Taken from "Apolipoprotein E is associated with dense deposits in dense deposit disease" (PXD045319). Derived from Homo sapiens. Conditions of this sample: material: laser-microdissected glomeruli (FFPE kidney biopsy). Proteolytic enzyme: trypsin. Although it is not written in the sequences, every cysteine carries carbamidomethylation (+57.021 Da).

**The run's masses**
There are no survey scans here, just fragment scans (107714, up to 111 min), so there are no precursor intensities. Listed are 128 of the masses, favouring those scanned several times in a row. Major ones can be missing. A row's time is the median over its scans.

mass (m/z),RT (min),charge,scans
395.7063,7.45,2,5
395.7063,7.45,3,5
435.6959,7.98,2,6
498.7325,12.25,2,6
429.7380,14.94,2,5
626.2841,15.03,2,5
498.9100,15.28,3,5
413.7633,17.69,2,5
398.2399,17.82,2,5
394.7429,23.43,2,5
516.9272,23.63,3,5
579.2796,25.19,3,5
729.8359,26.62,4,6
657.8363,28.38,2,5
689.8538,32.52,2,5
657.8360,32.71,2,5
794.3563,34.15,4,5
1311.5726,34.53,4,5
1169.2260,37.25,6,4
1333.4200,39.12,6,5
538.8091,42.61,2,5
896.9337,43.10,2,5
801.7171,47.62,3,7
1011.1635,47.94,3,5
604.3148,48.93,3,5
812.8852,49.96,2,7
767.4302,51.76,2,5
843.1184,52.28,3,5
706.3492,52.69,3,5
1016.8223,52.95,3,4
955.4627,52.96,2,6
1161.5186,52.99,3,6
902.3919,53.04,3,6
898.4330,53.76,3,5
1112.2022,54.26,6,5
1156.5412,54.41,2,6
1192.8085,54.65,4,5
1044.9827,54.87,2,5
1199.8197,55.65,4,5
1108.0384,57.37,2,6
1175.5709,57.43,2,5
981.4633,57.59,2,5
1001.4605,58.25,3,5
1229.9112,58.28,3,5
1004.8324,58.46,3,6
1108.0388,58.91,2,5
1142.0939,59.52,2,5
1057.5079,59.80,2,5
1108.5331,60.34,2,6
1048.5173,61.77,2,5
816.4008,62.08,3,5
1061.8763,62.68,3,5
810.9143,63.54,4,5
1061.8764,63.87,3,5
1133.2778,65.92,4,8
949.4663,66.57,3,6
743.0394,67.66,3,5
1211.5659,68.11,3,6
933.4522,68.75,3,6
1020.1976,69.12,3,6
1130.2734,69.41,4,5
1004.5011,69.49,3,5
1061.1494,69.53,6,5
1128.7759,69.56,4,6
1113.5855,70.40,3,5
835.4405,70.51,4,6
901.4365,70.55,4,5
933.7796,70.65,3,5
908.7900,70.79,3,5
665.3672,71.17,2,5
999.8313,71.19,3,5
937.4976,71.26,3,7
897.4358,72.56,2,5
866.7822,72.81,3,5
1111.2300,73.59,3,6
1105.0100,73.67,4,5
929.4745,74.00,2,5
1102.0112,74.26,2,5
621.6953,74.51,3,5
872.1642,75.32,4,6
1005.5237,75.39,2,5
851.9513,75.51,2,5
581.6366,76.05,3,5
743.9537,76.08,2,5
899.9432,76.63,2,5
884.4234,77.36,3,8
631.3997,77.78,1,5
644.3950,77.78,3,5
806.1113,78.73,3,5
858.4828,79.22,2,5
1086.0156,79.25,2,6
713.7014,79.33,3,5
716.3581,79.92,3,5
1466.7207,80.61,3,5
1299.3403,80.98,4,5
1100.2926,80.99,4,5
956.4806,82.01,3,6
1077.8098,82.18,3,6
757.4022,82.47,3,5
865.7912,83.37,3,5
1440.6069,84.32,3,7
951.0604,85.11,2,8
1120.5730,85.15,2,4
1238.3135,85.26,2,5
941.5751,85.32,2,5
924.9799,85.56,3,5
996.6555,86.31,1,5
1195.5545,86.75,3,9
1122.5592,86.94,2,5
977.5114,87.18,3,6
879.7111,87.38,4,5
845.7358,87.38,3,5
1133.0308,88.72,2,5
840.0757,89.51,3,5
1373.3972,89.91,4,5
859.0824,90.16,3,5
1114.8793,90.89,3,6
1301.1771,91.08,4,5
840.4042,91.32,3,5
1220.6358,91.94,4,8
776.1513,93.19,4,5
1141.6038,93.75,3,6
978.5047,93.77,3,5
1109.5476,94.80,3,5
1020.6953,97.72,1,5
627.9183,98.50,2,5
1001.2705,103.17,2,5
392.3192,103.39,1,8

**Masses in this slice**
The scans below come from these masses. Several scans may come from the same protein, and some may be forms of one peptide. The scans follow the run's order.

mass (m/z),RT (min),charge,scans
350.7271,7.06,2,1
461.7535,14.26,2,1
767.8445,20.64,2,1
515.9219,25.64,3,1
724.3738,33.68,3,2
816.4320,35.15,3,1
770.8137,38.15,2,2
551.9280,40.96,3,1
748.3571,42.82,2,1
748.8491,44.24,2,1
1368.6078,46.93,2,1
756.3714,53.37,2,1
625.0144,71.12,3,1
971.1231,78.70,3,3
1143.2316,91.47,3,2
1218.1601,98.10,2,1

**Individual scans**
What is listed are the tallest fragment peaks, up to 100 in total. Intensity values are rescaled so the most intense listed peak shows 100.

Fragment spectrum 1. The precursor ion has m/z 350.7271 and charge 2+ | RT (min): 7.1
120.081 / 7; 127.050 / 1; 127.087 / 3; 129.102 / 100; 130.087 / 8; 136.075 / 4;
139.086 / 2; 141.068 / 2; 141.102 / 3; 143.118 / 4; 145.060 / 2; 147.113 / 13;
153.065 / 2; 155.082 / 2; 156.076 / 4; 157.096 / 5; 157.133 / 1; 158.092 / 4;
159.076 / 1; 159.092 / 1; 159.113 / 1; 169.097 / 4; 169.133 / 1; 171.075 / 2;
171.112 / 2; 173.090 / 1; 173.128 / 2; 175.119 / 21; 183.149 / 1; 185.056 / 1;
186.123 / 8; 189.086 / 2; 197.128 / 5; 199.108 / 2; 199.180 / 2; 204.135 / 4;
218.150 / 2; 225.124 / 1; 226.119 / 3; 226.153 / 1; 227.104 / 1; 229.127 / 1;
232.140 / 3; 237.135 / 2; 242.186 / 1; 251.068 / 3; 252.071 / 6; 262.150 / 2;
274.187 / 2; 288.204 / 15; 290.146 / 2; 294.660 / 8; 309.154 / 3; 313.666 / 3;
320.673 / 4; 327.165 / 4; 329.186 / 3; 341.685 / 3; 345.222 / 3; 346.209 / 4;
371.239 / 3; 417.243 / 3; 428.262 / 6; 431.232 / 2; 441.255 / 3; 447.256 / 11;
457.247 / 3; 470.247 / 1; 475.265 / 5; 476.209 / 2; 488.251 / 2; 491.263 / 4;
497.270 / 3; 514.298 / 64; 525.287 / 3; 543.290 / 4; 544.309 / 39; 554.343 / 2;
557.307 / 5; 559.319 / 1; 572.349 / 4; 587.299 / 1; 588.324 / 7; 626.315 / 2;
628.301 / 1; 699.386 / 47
Ions assigned: y1 +R 175.119; y2 +L 288.204; y3 +G 345.222; y6 +GVA 572.349; b2 +KG 186.123; y1-NH3 158.092; b2-NH3 169.097
Call: KGVAGLR (90%)
Protein: E3 ubiquitin-protein ligase RNF146 (RNF146, Q9NTX7)

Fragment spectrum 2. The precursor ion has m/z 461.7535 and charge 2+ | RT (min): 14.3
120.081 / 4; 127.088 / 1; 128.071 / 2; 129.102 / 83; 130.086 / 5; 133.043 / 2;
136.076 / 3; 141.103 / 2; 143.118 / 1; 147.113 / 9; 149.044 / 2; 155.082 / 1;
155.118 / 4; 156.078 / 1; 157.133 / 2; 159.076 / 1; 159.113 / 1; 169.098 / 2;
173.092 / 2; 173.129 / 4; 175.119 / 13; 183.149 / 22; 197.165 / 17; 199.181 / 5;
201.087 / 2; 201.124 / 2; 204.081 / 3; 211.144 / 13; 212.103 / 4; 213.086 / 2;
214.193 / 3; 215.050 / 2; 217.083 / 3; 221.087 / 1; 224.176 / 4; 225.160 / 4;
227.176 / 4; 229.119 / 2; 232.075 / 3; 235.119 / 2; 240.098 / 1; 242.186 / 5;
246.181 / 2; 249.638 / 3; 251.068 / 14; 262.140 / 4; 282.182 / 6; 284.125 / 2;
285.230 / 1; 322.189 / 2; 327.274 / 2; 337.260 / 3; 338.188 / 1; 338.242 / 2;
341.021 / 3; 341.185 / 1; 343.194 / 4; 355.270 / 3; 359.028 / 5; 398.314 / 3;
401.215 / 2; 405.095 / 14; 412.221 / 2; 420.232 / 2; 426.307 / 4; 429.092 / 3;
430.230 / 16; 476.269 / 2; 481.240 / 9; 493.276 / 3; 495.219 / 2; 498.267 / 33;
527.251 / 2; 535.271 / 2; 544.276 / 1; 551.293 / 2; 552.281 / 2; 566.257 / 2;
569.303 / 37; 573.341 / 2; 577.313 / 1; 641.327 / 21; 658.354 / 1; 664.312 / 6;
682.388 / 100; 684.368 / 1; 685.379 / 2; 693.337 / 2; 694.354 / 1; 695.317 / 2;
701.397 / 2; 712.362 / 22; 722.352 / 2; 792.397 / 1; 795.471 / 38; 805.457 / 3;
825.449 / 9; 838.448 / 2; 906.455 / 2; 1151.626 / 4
Ions assigned: y1 +K 147.113; y2 +D 262.140; y4 +PA 430.230; y5 +N 544.276; y6 +P 641.327; y7 +A 712.362; y8 +L 825.449; b2 +PL 211.144; b3 +A 282.182; b5 +PN 493.276; y1-H2O 129.102; y1-NH3 130.086; y4-H2O 412.221; y5-NH3 527.251; y7-H2O 694.354; a2 183.149; internal PAD 284.125; internal PNPAD 495.219
Call: PLAPNPADK (99%)
Protein: Laminin subunit gamma-1 (LAMC1, P11047) (or a close relative)

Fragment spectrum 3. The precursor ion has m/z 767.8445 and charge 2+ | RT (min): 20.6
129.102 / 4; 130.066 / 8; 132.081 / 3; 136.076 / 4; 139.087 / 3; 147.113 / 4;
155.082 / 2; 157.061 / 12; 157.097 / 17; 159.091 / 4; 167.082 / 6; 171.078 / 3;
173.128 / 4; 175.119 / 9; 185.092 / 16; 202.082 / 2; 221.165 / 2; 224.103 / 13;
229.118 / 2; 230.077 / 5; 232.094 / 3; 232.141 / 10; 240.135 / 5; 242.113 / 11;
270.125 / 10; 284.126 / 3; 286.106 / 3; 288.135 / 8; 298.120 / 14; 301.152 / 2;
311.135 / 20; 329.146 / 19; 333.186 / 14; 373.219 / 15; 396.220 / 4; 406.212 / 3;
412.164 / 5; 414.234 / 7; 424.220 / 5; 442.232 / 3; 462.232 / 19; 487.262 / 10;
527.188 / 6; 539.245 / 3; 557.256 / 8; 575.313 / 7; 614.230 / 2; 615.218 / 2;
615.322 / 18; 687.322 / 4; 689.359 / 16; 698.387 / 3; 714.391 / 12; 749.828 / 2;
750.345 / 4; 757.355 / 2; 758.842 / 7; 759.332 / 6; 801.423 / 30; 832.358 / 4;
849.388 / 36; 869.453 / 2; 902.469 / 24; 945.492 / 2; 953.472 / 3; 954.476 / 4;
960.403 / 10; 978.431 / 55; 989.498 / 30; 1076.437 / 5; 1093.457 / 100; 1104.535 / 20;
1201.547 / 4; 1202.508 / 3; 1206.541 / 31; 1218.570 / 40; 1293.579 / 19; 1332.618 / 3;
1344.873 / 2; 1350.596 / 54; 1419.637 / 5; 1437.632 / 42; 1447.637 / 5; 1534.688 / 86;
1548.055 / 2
Ions assigned: y1 +R 175.119; y2 +G 232.141; y3 +T 333.186; y4 +E 462.232; y5 +I 575.313; y6 +N 689.359; y7 +C 849.388; y8 +E 978.431; y9 +D 1093.457; y10 +I 1206.541; y11 +S 1293.579; y12 +G 1350.596; y13 +S 1437.632; b2 +PS 185.092; b3 +G 242.113; b4 +S 329.146; b5 +I 442.232; b6 +D 557.256; b11 1202.508; y7-NH3 832.358; y9-NH3 1076.437; b2-H2O 167.082; b3-H2O 224.103; b4-H2O 311.135; b5-H2O 424.220; b6-H2O 539.245; a2 157.097; a4 301.152; a5 414.234; parent-H2O^2 758.842; parent-NH3^2 759.332; parent 1534.688; internal ID 229.118; internal SGS 232.094
Call: PSGSIDECNIETGR (99%)
Protein: Laminin subunit gamma-1 (LAMC1, P11047)

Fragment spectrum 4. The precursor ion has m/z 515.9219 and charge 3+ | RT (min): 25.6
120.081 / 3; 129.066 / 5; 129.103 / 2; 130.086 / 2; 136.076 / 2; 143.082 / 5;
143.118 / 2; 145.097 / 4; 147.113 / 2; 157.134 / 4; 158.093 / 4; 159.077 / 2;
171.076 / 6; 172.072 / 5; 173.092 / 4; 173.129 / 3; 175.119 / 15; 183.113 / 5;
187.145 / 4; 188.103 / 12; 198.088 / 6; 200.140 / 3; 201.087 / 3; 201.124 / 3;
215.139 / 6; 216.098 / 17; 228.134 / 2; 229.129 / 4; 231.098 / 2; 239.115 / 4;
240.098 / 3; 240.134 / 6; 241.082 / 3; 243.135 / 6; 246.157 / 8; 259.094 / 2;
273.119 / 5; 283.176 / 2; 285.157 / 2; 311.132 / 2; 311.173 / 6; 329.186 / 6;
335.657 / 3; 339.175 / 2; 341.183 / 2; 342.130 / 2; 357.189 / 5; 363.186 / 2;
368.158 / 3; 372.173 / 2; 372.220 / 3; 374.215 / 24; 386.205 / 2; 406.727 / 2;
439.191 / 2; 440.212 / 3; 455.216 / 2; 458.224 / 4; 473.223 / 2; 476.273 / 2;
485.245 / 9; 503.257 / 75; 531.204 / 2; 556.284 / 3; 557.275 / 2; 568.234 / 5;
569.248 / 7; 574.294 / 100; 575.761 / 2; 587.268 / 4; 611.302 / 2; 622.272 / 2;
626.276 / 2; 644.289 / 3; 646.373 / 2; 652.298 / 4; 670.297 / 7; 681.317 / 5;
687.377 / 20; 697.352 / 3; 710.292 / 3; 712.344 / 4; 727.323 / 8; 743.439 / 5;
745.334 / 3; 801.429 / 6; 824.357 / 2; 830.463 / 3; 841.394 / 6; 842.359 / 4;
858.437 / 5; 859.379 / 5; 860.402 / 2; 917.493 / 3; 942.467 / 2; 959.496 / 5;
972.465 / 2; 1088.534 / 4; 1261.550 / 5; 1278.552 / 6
Ions assigned: y1 +R 175.119; y2 +A 246.157; y3 +Q 374.215; y4 +E 503.257; y5 +A 574.294; y6 +L 687.377; y7 +N 801.429; y8 +G 858.437; y9 +T 959.496; y10 +E 1088.534; b2 +NT 216.098; b3 +I 329.186; b4 +E 458.224; b5 +E 587.268; b7 +TG 745.334; b8 +N 859.379; b9 +L 972.465; y1-NH3 158.093; y2-NH3 229.129; y3-NH3 357.189; y4-H2O 485.245; y5-H2O 556.284; y9-NH3 942.467; b2-H2O 198.088; b3-H2O 311.173; b4-H2O 440.212; b7-H2O 727.323; b8-NH3 842.359; a2 188.103; internal TG 159.077; internal GN 172.072; internal AE-CO 173.092; internal TI-CO 187.145; internal NL-CO 200.140; internal AE 201.087; internal TI 215.139; internal NL 228.134; internal ET 231.098; internal EE-H2O 241.082; internal IE 243.135; internal EE 259.094; internal TGN 273.119; internal GNL 285.157; internal TGNL 386.205; internal TIEE 473.223
Call: NTIEETGNLAEQAR (99%)
Protein: Laminin subunit gamma-1 (LAMC1, P11047)
Probable co-eluting peptide: THEAEIVEGENHTYCIR (4+), giving b2 239.115; b3 368.158; b4 439.191; b5 568.234; y4 611.302; b6 681.317; y5 712.344; y10 1278.552

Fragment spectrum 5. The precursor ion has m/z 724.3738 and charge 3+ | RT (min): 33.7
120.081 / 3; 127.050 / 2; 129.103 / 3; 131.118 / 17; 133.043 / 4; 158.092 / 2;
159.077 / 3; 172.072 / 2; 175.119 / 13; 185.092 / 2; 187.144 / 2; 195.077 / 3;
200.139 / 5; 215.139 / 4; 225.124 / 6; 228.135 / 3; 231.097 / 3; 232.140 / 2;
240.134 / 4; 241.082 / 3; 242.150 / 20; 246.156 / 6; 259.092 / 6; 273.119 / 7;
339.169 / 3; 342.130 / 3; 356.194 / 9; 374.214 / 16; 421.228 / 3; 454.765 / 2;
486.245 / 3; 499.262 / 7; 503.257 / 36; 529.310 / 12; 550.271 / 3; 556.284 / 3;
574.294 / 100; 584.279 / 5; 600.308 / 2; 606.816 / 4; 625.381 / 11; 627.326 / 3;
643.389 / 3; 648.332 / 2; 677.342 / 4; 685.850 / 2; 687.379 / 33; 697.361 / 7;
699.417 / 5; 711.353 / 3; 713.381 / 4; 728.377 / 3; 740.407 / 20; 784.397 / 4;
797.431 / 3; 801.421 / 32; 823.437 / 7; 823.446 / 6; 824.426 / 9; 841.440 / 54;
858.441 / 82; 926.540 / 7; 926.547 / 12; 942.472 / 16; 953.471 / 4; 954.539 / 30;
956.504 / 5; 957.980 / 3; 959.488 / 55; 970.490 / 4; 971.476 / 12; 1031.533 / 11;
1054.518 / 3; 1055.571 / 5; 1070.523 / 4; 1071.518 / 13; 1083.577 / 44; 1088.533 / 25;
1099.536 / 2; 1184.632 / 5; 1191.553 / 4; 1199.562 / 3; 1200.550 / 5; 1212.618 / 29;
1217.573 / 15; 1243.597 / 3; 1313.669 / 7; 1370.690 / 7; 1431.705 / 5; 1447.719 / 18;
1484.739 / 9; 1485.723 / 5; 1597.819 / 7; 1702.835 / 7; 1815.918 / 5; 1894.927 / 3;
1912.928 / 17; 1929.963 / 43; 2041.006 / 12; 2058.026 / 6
Relative to scan 4, this peptide measures about 625.36 Da heavier. The peaks in common include that scan's y3, y4, y5, y6, y7, y8, y9 and y10. Moved by the same mass: that scan's b3 to 954.539 (b8 here), b4 to 1083.577 (b9 here), b5 to 1212.618 (b10 here), b7 to 1370.690 (b12 here), b8 to 1484.739 (b13 here).
Ions assigned: y1 +R 175.119; y2 +A 246.156; y3 +Q 374.214; y4 +E 503.257; y5 +A 574.294; y6 +L 687.379; y7 +N 801.421; y8 +G 858.441; y9 +T 959.488; y10 +E 1088.533; y11 +E 1217.573; y13 +TI 1431.705; y15 +RN[+0.9840] 1702.835; y16 +I 1815.918; y17 +N 1929.963; y18 +Q 2058.026; b2 +LQ 242.150; b3 +N 356.194; b5 +IR 625.381; b6 +N[+0.9840] 740.407; b7^2 +T 421.228; b8 +I 954.539; b9 +E 1083.577; b10 +E 1212.618; b10^2 606.816; b11 +T 1313.669; b12 +G 1370.690; b12^2 685.850; b13 +N 1484.739; b14 +L 1597.819; y1-NH3 158.092; y5-H2O 556.284; y7-NH3 784.397; y9-NH3 942.472; y10-H2O 1070.523; y11-H2O 1199.562; y11-NH3 1200.550; y17-NH3 1912.928; y18-NH3 2041.006; b2-NH3 225.124; b3-NH3 339.169; b7-H2O 823.446; b7-NH3 824.426; b11-H2O^2 648.332; b12-NH3^2 677.342; a8 926.540; a10 1184.632; internal TG 159.077; internal GN 172.072; internal TI-CO 187.144; internal NI-CO 200.139; internal TI 215.139; internal NI 228.135; internal ET 231.097; internal EE-H2O 241.082; internal EE 259.092; internal TGN 273.119; internal NIRN[+0.9840] 499.262
Call: LQNIRN[+0.9840]TIEETGNLAEQAR (99%)
Protein: Laminin subunit gamma-1 (LAMC1, P11047)

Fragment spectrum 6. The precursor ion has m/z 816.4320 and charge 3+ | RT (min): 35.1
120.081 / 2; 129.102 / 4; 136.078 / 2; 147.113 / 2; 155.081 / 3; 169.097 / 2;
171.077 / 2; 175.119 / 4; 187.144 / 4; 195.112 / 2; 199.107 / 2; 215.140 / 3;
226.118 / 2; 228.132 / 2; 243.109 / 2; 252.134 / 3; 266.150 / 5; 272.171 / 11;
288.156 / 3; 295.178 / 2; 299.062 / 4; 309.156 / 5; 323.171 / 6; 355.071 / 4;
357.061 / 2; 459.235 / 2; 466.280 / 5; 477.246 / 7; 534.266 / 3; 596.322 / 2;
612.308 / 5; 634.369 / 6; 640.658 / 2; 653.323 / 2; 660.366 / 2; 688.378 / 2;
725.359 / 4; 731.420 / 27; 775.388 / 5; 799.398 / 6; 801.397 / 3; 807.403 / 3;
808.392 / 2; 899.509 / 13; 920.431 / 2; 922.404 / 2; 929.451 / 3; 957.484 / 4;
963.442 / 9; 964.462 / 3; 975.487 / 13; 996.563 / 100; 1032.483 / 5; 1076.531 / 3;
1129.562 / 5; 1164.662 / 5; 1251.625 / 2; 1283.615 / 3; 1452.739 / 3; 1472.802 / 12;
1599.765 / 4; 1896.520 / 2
Ions assigned: y1 +R 175.119; y2 +P 272.171; y4 +PP 466.280; y6 +PA 634.369; y7 +P 731.420; y9 +PA 899.509; y10 +P 996.563; y12 +PA 1164.662; y15^2 +GPG 688.378; y16 +P 1472.802; b8 653.323; b10 +PG 807.403; b12 +PA 975.487; b14 +PG 1129.562; b12-H2O 957.484; internal GP 155.081; internal PA 169.097; internal PP 195.112; internal GPA 226.118; internal PGP 252.134; internal PAP 266.150; internal PGGP 309.156; internal PGPA 323.171; internal PGPAPG 477.246
Call: ISPSGPGGPGPAPGPGPAPPAPPAPPPR (90%)
Protein: SH3 and multiple ankyrin repeat domains protein 3 (SHANK3, Q9BYB0)

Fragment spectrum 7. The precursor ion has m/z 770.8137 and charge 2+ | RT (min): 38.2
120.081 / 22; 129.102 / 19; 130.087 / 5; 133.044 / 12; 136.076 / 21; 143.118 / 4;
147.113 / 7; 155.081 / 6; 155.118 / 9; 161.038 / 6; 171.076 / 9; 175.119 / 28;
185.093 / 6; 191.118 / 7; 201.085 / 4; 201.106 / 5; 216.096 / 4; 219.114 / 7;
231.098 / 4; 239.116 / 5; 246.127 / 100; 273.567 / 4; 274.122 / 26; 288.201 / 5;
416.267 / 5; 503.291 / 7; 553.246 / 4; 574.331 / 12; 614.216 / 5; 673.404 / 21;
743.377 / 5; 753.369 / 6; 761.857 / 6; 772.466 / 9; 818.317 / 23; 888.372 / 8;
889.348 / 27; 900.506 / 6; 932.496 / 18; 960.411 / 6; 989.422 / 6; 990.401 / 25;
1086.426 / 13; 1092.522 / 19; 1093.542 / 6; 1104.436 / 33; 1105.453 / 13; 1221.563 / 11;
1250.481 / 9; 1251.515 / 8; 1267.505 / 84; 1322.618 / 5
Ions assigned: no assignments
Call: no confident match

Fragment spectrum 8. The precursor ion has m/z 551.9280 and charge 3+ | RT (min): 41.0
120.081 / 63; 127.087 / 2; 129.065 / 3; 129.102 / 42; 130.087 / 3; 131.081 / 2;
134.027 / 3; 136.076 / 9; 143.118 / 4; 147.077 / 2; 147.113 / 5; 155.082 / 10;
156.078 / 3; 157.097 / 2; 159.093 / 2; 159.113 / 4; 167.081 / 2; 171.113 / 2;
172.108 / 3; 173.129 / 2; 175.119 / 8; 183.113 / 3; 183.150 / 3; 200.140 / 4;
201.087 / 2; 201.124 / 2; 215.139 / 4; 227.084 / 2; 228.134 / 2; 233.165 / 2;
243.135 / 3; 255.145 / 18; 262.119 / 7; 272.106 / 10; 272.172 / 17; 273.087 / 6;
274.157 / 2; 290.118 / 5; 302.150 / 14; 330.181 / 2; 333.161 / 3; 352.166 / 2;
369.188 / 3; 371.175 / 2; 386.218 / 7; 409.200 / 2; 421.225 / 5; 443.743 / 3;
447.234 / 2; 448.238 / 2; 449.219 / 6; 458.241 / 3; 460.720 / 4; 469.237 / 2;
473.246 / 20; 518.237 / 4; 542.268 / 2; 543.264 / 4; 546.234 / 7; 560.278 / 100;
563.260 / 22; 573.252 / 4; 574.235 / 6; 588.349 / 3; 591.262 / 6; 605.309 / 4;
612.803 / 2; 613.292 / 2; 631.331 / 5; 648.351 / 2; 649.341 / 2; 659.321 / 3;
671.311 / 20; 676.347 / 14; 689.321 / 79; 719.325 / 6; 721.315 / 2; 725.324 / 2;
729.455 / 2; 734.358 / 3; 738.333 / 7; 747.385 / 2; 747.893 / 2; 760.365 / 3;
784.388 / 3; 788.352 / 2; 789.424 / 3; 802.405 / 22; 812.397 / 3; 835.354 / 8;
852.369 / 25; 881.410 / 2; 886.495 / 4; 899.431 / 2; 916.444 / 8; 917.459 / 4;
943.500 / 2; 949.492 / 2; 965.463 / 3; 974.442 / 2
Ions assigned: no assignments
Call: no peptide assigned

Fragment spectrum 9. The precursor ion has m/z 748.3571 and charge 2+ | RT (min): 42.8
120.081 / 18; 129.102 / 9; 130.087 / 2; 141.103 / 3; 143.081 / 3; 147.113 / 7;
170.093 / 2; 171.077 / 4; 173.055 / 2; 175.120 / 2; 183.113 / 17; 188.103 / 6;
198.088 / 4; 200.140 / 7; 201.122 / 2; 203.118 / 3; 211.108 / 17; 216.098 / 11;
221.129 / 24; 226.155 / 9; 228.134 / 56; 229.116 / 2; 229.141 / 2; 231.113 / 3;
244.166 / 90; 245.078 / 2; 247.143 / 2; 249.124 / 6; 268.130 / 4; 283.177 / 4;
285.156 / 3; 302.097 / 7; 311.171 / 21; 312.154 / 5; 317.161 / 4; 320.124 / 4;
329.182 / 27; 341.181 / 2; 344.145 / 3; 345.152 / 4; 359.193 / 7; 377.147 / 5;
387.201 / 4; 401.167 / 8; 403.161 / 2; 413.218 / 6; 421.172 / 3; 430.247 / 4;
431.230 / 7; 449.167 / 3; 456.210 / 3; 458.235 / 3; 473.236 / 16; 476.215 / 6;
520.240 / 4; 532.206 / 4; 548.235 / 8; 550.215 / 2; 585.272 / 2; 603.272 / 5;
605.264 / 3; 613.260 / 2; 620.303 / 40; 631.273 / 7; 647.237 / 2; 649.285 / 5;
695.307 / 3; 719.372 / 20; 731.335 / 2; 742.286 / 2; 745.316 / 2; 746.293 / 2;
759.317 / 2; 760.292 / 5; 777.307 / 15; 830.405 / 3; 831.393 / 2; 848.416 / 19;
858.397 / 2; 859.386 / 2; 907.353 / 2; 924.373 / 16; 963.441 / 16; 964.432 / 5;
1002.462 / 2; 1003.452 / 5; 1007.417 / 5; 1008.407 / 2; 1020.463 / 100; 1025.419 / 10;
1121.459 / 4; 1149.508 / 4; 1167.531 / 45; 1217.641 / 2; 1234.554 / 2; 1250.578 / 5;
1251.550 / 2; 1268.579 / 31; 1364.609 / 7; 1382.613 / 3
Ions assigned: y1 +K 147.113; y2 +P 244.166; y3 +D 359.193; y4 +N 473.236; y5 +F 620.303; y6 +V 719.372; y7 +E 848.416; y8 +D 963.441; y9 +G 1020.463; y10 +F 1167.531; y11 +T 1268.579; y12 +N 1382.613; b2 +LN 228.134; b3 +T 329.182; y1-H2O 129.102; y1-NH3 130.087; y2-H2O 226.155; y3-H2O 341.181; y4-NH3 456.210; y5-NH3 603.272; y7-H2O 830.405; y7-NH3 831.393; y11-H2O 1250.578; y11-NH3 1251.550; y12-H2O 1364.609; b2-NH3 211.108; b3-H2O 311.171; b3-NH3 312.154; b4-H2O 458.235; b6-NH3 631.273; b8-H2O 858.397; b8-NH3 859.386; a2 200.140; internal GD 173.055; internal NT-CO 188.103; internal NT-H2O 198.088; internal EV-CO 201.122; internal NT 216.098; internal TF-CO 221.129; internal EV 229.116; internal TF-H2O 231.113; internal DE 245.078; internal VF 247.143; internal TF 249.124; internal GDE 302.097; internal FGD 320.124; internal DEV 344.145; internal FND 377.147; internal GDEV 401.167; internal TFGD 421.172; internal FGDE 449.167; internal VFND 476.215; imm F 120.081
Call: LNTFGDEVFNDPK (99%)
Protein: Laminin subunit gamma-1 (LAMC1, P11047)

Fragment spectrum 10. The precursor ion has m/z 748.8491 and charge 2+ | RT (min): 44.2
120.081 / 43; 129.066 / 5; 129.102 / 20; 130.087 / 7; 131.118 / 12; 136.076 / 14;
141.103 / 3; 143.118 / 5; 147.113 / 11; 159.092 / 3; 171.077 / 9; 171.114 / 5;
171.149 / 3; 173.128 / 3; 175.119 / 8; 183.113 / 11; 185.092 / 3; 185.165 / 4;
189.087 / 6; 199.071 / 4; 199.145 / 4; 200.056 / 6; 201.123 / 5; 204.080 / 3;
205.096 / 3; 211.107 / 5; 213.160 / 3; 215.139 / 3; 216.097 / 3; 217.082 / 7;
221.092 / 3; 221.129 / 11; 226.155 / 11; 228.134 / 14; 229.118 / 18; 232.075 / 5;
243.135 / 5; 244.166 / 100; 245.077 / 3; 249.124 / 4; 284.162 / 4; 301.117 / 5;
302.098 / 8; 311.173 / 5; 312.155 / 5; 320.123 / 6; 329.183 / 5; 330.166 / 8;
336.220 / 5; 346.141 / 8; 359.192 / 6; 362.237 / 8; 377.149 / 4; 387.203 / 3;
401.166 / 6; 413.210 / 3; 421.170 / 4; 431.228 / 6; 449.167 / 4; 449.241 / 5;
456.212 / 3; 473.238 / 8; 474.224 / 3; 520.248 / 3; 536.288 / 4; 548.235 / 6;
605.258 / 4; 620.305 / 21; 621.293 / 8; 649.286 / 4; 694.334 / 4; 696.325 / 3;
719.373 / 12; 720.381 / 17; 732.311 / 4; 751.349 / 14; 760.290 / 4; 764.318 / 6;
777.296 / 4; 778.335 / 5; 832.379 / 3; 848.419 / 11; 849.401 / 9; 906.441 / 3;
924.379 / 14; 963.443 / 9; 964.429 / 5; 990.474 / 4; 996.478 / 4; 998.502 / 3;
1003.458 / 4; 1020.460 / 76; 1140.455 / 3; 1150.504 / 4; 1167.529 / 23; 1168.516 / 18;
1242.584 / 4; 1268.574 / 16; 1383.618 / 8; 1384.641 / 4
Against scan 9, this peptide measures about 0.98 Da heavier. Recurring here: that scan's y4, y5, y6, y7, y8, y9, y10 and y11. Shifted by that mass: scan 9's b2 to 229.118, b3 to 330.166, y12 to 1383.618.
Ions assigned: y1 +K 147.113; y2 +P 244.166; y3 +D 359.192; y4 +N 473.238; y5 +F 620.305; y6 +V 719.373; y7 +E 848.419; y8 +D 963.443; y9 +G 1020.460; y10 +F 1167.529; y11 +T 1268.574; y12 +N[+0.9840] 1383.618; b2 +LN[+0.9840] 229.118; b3 +T 330.166; b6 +FGD 649.286; b7 +E 778.335; y1-H2O 129.102; y1-NH3 130.087; y2-H2O 226.155; y4-NH3 456.212; y10-NH3 1150.504; b2-H2O 211.107; b3-H2O 312.155; a2 201.123; a6 621.293; internal N[+0.9840]T-CO 189.087; internal N[+0.9840]T-H2O 199.071; internal FG 205.096; internal N[+0.9840]T 217.082; internal TF-CO 221.129; internal DE 245.077; internal TF 249.124; internal GDE 302.098; internal FGD 320.123; internal FND 377.149; internal GDEV 401.166; internal N[+0.9840]TFG 421.170; internal FGDE 449.167; imm F 120.081
Call: LN[+0.9840]TFGDEVFNDPK (95%)
Protein: Laminin subunit gamma-1 (LAMC1, P11047)

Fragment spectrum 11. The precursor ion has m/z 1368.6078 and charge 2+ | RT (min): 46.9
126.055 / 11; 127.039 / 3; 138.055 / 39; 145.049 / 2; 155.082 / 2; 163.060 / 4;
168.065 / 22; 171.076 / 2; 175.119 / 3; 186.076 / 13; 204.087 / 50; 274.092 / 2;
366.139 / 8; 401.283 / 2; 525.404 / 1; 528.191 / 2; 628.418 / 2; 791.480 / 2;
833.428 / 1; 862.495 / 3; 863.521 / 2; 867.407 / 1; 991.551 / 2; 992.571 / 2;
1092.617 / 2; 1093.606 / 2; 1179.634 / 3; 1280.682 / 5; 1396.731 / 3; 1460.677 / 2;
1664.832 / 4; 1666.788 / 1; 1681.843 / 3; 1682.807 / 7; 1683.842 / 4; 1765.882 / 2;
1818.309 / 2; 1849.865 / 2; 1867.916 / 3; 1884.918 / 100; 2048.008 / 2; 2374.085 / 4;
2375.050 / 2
Ions assigned: y1 +R 175.119; y3 +LL 401.283; y5 +NL 628.418; y6 +Y 791.480; y8 +EA 991.551; y9 +T 1092.617; y10 +S 1179.634; y11 +T 1280.682; b2-H2O 155.082; HexNAc fragment oxonium 138.055; HexNAc-2H2O oxonium 168.065; HexNAc-H2O oxonium 186.076; HexNAc oxonium 204.087; HexHexNAc oxonium 366.139; Hex2HexNAc oxonium 528.191; Y0 1681.843; Y1 1884.918
Call: TAN[+1054.3700]DTSTEAYNLLLR (90%)
Protein: Laminin subunit gamma-1 (LAMC1, P11047)

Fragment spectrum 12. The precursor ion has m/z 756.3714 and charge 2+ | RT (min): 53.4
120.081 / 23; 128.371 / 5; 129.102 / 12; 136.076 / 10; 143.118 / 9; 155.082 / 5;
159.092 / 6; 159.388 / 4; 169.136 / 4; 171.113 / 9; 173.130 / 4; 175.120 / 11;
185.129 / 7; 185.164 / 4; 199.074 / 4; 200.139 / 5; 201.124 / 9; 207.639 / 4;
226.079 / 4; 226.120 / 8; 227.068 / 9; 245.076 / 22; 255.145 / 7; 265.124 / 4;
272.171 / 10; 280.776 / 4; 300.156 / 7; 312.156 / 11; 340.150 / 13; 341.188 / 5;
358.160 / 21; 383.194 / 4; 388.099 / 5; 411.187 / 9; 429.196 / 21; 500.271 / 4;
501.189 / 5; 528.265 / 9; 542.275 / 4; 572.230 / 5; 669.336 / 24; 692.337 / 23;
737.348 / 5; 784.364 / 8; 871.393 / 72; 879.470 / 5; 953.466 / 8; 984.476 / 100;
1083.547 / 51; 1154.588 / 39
Ions assigned: y1 +R 175.120; y2 +P 272.171; y5 +SYF 669.336; y6 +D 784.364; y7 +S 871.393; y8 +I 984.476; y9 +V 1083.547; y9^2 542.275; y10 +A 1154.588; b2 +Q[+0.9840]D 245.076; b3 +I 358.160; b4 +A 429.196; b5 +V 528.265; y2-NH3 255.145; b2-H2O 227.068; b3-H2O 340.150; b4-H2O 411.187; a5 500.271; internal AV-CO 143.118; internal AV 171.113; internal IS-CO 173.130; internal IA 185.129; internal IS 201.124; internal DIA 300.156; imm F 120.081; imm Y 136.076
Call: Q[+0.9840]DIAVISDSYFPR (99%)
Protein: Laminin subunit gamma-1 (LAMC1, P11047)

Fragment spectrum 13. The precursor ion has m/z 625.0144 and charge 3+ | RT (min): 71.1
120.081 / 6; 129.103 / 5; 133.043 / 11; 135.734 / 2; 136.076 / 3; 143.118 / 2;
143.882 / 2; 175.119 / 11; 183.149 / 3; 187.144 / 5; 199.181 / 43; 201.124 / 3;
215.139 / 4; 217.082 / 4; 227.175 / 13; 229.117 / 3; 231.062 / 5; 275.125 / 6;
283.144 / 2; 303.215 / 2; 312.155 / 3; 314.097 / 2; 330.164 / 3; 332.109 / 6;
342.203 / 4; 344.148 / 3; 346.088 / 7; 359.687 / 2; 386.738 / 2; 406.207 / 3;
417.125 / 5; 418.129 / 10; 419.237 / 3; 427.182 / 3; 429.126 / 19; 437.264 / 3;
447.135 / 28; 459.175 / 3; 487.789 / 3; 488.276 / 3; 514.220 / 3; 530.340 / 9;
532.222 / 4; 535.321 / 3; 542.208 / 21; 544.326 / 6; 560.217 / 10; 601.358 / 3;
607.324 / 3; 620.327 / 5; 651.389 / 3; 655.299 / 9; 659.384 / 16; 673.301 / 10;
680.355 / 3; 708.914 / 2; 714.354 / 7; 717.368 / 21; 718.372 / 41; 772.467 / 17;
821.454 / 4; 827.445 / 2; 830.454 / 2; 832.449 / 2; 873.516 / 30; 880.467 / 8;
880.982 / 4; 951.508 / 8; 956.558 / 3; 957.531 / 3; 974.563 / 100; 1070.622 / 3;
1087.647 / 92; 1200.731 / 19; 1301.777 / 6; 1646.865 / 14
Ions assigned: y1 +R 175.119; y2 +K 303.215; y4 +NL 530.340; y5 +E 659.384; y6 +L 772.467; y6^2 386.738; y7 +T 873.516; y7^2 437.264; y8 +T 974.563; y8^2 487.789; y9 +I 1087.647; y9^2 544.326; y10 +I 1200.731; y11 +T 1301.777; y11^2 651.389; y14 +DDD 1646.865; y15^2 +L 880.467; b2 +IL 227.175; b3 +D 342.203; b6 +DDT 673.301; y8-H2O 956.558; y8-NH3 957.531; y9-NH3 1070.622; y9-H2O^2 535.321; b6-H2O 655.299; a2 199.181; internal TI-CO 187.144; internal LD-CO 201.124; internal TI 215.139; internal DT 217.082; internal LD 229.117; internal DD 231.062; internal DTI-H2O 312.155; internal DDT-H2O 314.097; internal DTI 330.164; internal DDT 332.109; internal LDD 344.148; internal DDD 346.088; internal DDDT 447.135; internal LDDD 459.175
Call: ILDDDTIITTLENLKR (99%)
Protein: Cytoplasmic dynein 1 heavy chain 1 (DYNC1H1, Q14204)

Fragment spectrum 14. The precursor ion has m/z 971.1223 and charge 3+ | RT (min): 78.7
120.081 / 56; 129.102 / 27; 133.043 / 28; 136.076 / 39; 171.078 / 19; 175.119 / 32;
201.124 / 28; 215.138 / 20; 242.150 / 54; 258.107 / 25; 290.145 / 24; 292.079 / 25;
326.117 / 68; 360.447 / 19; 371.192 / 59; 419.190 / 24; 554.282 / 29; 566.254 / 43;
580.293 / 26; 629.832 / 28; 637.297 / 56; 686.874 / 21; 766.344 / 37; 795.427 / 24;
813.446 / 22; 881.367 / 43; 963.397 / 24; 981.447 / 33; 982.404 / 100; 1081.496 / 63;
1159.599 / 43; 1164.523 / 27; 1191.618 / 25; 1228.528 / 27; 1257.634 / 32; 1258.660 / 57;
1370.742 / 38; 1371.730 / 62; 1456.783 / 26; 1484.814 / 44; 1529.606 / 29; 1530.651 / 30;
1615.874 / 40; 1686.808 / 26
Ions assigned: y1 +R 175.119; y2 +D 290.145; y3 +E 419.190; y4 +F 566.254; y5 +A 637.297; y6 +Q[+0.9840] 766.344; y7 +D 881.367; y8 +T 982.404; y9 +V 1081.496; y10 +M[+15.9949] 1228.528; y13 +GDE 1529.606; b2 +LQ 242.150; b3 +E 371.192; b7 813.446; y10-CH4SO 1164.523; b7-H2O 795.427; internal SL 201.124; internal QE 258.107; imm F 120.081
Call: LQELESLIANLGTGDEM[+15.9949]VTDQ[+0.9840]AFEDR (99%)
Protein: Laminin subunit gamma-1 (LAMC1, P11047)

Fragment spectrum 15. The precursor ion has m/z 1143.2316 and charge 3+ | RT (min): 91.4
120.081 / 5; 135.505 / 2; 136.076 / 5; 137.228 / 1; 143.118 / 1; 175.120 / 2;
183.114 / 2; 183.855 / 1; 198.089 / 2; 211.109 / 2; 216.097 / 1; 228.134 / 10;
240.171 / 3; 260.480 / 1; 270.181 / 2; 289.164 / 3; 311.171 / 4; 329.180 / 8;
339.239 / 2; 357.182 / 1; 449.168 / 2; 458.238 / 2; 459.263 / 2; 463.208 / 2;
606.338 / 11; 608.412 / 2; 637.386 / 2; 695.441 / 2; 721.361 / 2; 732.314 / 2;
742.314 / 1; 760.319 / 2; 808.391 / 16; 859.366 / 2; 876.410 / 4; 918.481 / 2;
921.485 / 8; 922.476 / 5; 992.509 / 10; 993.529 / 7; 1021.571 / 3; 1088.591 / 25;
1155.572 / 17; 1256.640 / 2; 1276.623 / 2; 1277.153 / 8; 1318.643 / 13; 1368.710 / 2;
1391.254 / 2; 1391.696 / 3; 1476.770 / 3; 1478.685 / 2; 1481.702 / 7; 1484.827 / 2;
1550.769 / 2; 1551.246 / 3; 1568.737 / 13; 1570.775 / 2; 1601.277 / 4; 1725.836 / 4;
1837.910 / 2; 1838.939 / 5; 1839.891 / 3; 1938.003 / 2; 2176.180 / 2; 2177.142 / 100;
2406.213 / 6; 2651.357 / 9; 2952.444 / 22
Compared with scan 9, the neutral mass is about 1931.97 Da heavier. Recurring here: that scan's b2 and b3. Shifted by that mass: scan 9's y2 to 2176.180 (y19 here), y6 to 2651.357 (y23 here), y9 to 2952.444 (y26 here).
Ions assigned: y1 +R 175.120; y3 +GG 289.164; y5 +AV 459.263; y6 +F 606.338; y7 +D 721.361; y8 +S 808.391; y9 +I 921.485; y10 +A 992.509; y11 +Y 1155.572; y12 +Y 1318.643; y13 +Y 1481.702; y14 +S 1568.737; y19 2176.180; y19^2 1088.591; y22^2 +FND 1276.623; y23 +V 2651.357; y26 +GDE 2952.444; b2 +LN 228.134; b3 +T 329.180; b8 876.410; b2-NH3 211.109; b3-H2O 311.171; b4-H2O 458.238; b7-NH3 760.319; b8-NH3 859.366; internal NT-H2O 198.089; internal NT 216.097; internal FGDE 449.168; internal PKVLK[+42.0106] 608.412; internal PKVLK[+42.0106]S 695.441; imm F 120.081; imm Y 136.076; imm K(ac) 143.118
Call: LNTFGDEVFNDPKVLK[+42.0106]SYYYAISDFAVGGR (55%); alternatively LNTFGDEVFNDPK[+42.0106]VLKSYYYAISDFAVGGR (35%)
The site of the modification is ambiguous.
Protein: Laminin subunit gamma-1 (LAMC1, P11047)

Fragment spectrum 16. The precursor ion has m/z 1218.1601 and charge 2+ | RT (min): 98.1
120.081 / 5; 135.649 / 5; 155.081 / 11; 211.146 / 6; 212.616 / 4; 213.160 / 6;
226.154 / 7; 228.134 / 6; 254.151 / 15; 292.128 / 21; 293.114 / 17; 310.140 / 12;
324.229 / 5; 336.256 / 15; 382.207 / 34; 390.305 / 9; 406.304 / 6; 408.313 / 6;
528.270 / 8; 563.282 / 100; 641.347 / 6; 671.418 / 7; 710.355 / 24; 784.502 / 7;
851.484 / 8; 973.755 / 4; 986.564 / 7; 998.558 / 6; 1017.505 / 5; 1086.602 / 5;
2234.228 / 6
Ions assigned: y2 +QY 310.140; y5 +PGV 563.282; y6 +F 710.355; b2 +LV 213.160; b5 +AED 528.270; b6 +I 641.347; b8 +PL 851.484; y2-H2O 292.128; y2-NH3 293.114; internal PG 155.081; internal IP 211.146; internal VQ 228.134; internal PGV 254.151; internal IPL 324.229; internal PGVQ 382.207; internal PLLFSL 671.418; imm F 120.081
Call: LVAEDIPLLFSLLSDVFPGVQY (90%)
Protein: Cytoplasmic dynein 1 heavy chain 1 (DYNC1H1, Q14204)

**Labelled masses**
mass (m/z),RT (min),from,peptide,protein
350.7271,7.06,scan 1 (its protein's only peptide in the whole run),KGVAGLR,RNF146 (rests on one peptide)
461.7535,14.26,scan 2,PLAPNPADK,LAMC1 (or a close relative)
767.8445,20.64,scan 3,PSGSIDECNIETGR,LAMC1
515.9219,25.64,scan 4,NTIEETGNLAEQAR,LAMC1
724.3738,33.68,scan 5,LQNIRN[+0.9840]TIEETGNLAEQAR,LAMC1
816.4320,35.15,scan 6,ISPSGPGGPGPAPGPGPAPPAPPAPPPR,SHANK3
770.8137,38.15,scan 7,no label,-
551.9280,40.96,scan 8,no label,-
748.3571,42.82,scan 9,LNTFGDEVFNDPK,LAMC1
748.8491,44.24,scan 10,LN[+0.9840]TFGDEVFNDPK,LAMC1
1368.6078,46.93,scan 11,TAN[+1054.3700]DTSTEAYNLLLR,LAMC1
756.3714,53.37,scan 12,Q[+0.9840]DIAVISDSYFPR,LAMC1
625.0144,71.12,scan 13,ILDDDTIITTLENLKR,DYNC1H1
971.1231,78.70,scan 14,LQELESLIANLGTGDEM[+15.9949]VTDQ[+0.9840]AFEDR,LAMC1
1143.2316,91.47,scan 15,LNTFGDEVFNDPKVLK[+42.0106]SYYYAISDFAVGGR (site uncertain),LAMC1
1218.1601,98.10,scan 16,LVAEDIPLLFSLLSDVFPGVQY,DYNC1H1

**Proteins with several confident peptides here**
- Scans 2, 3, 4, 5, 9, 10, 11, 12, 14 and 15: 9 peptides of Laminin subunit gamma-1 (LAMC1, P11047). These scans cover residues 256-285, 449-462, 545-557, 872-880, 1049-1074, 1117-1135 and 1203-1217 of its 1609 residues. 1 of the peptides could also come from a close relative.
- Scans 13 and 16: 2 peptides of Cytoplasmic dynein 1 heavy chain 1 (DYNC1H1, Q14204). These scans cover residues 2149-2170 and 3760-3775 of its 4646 residues.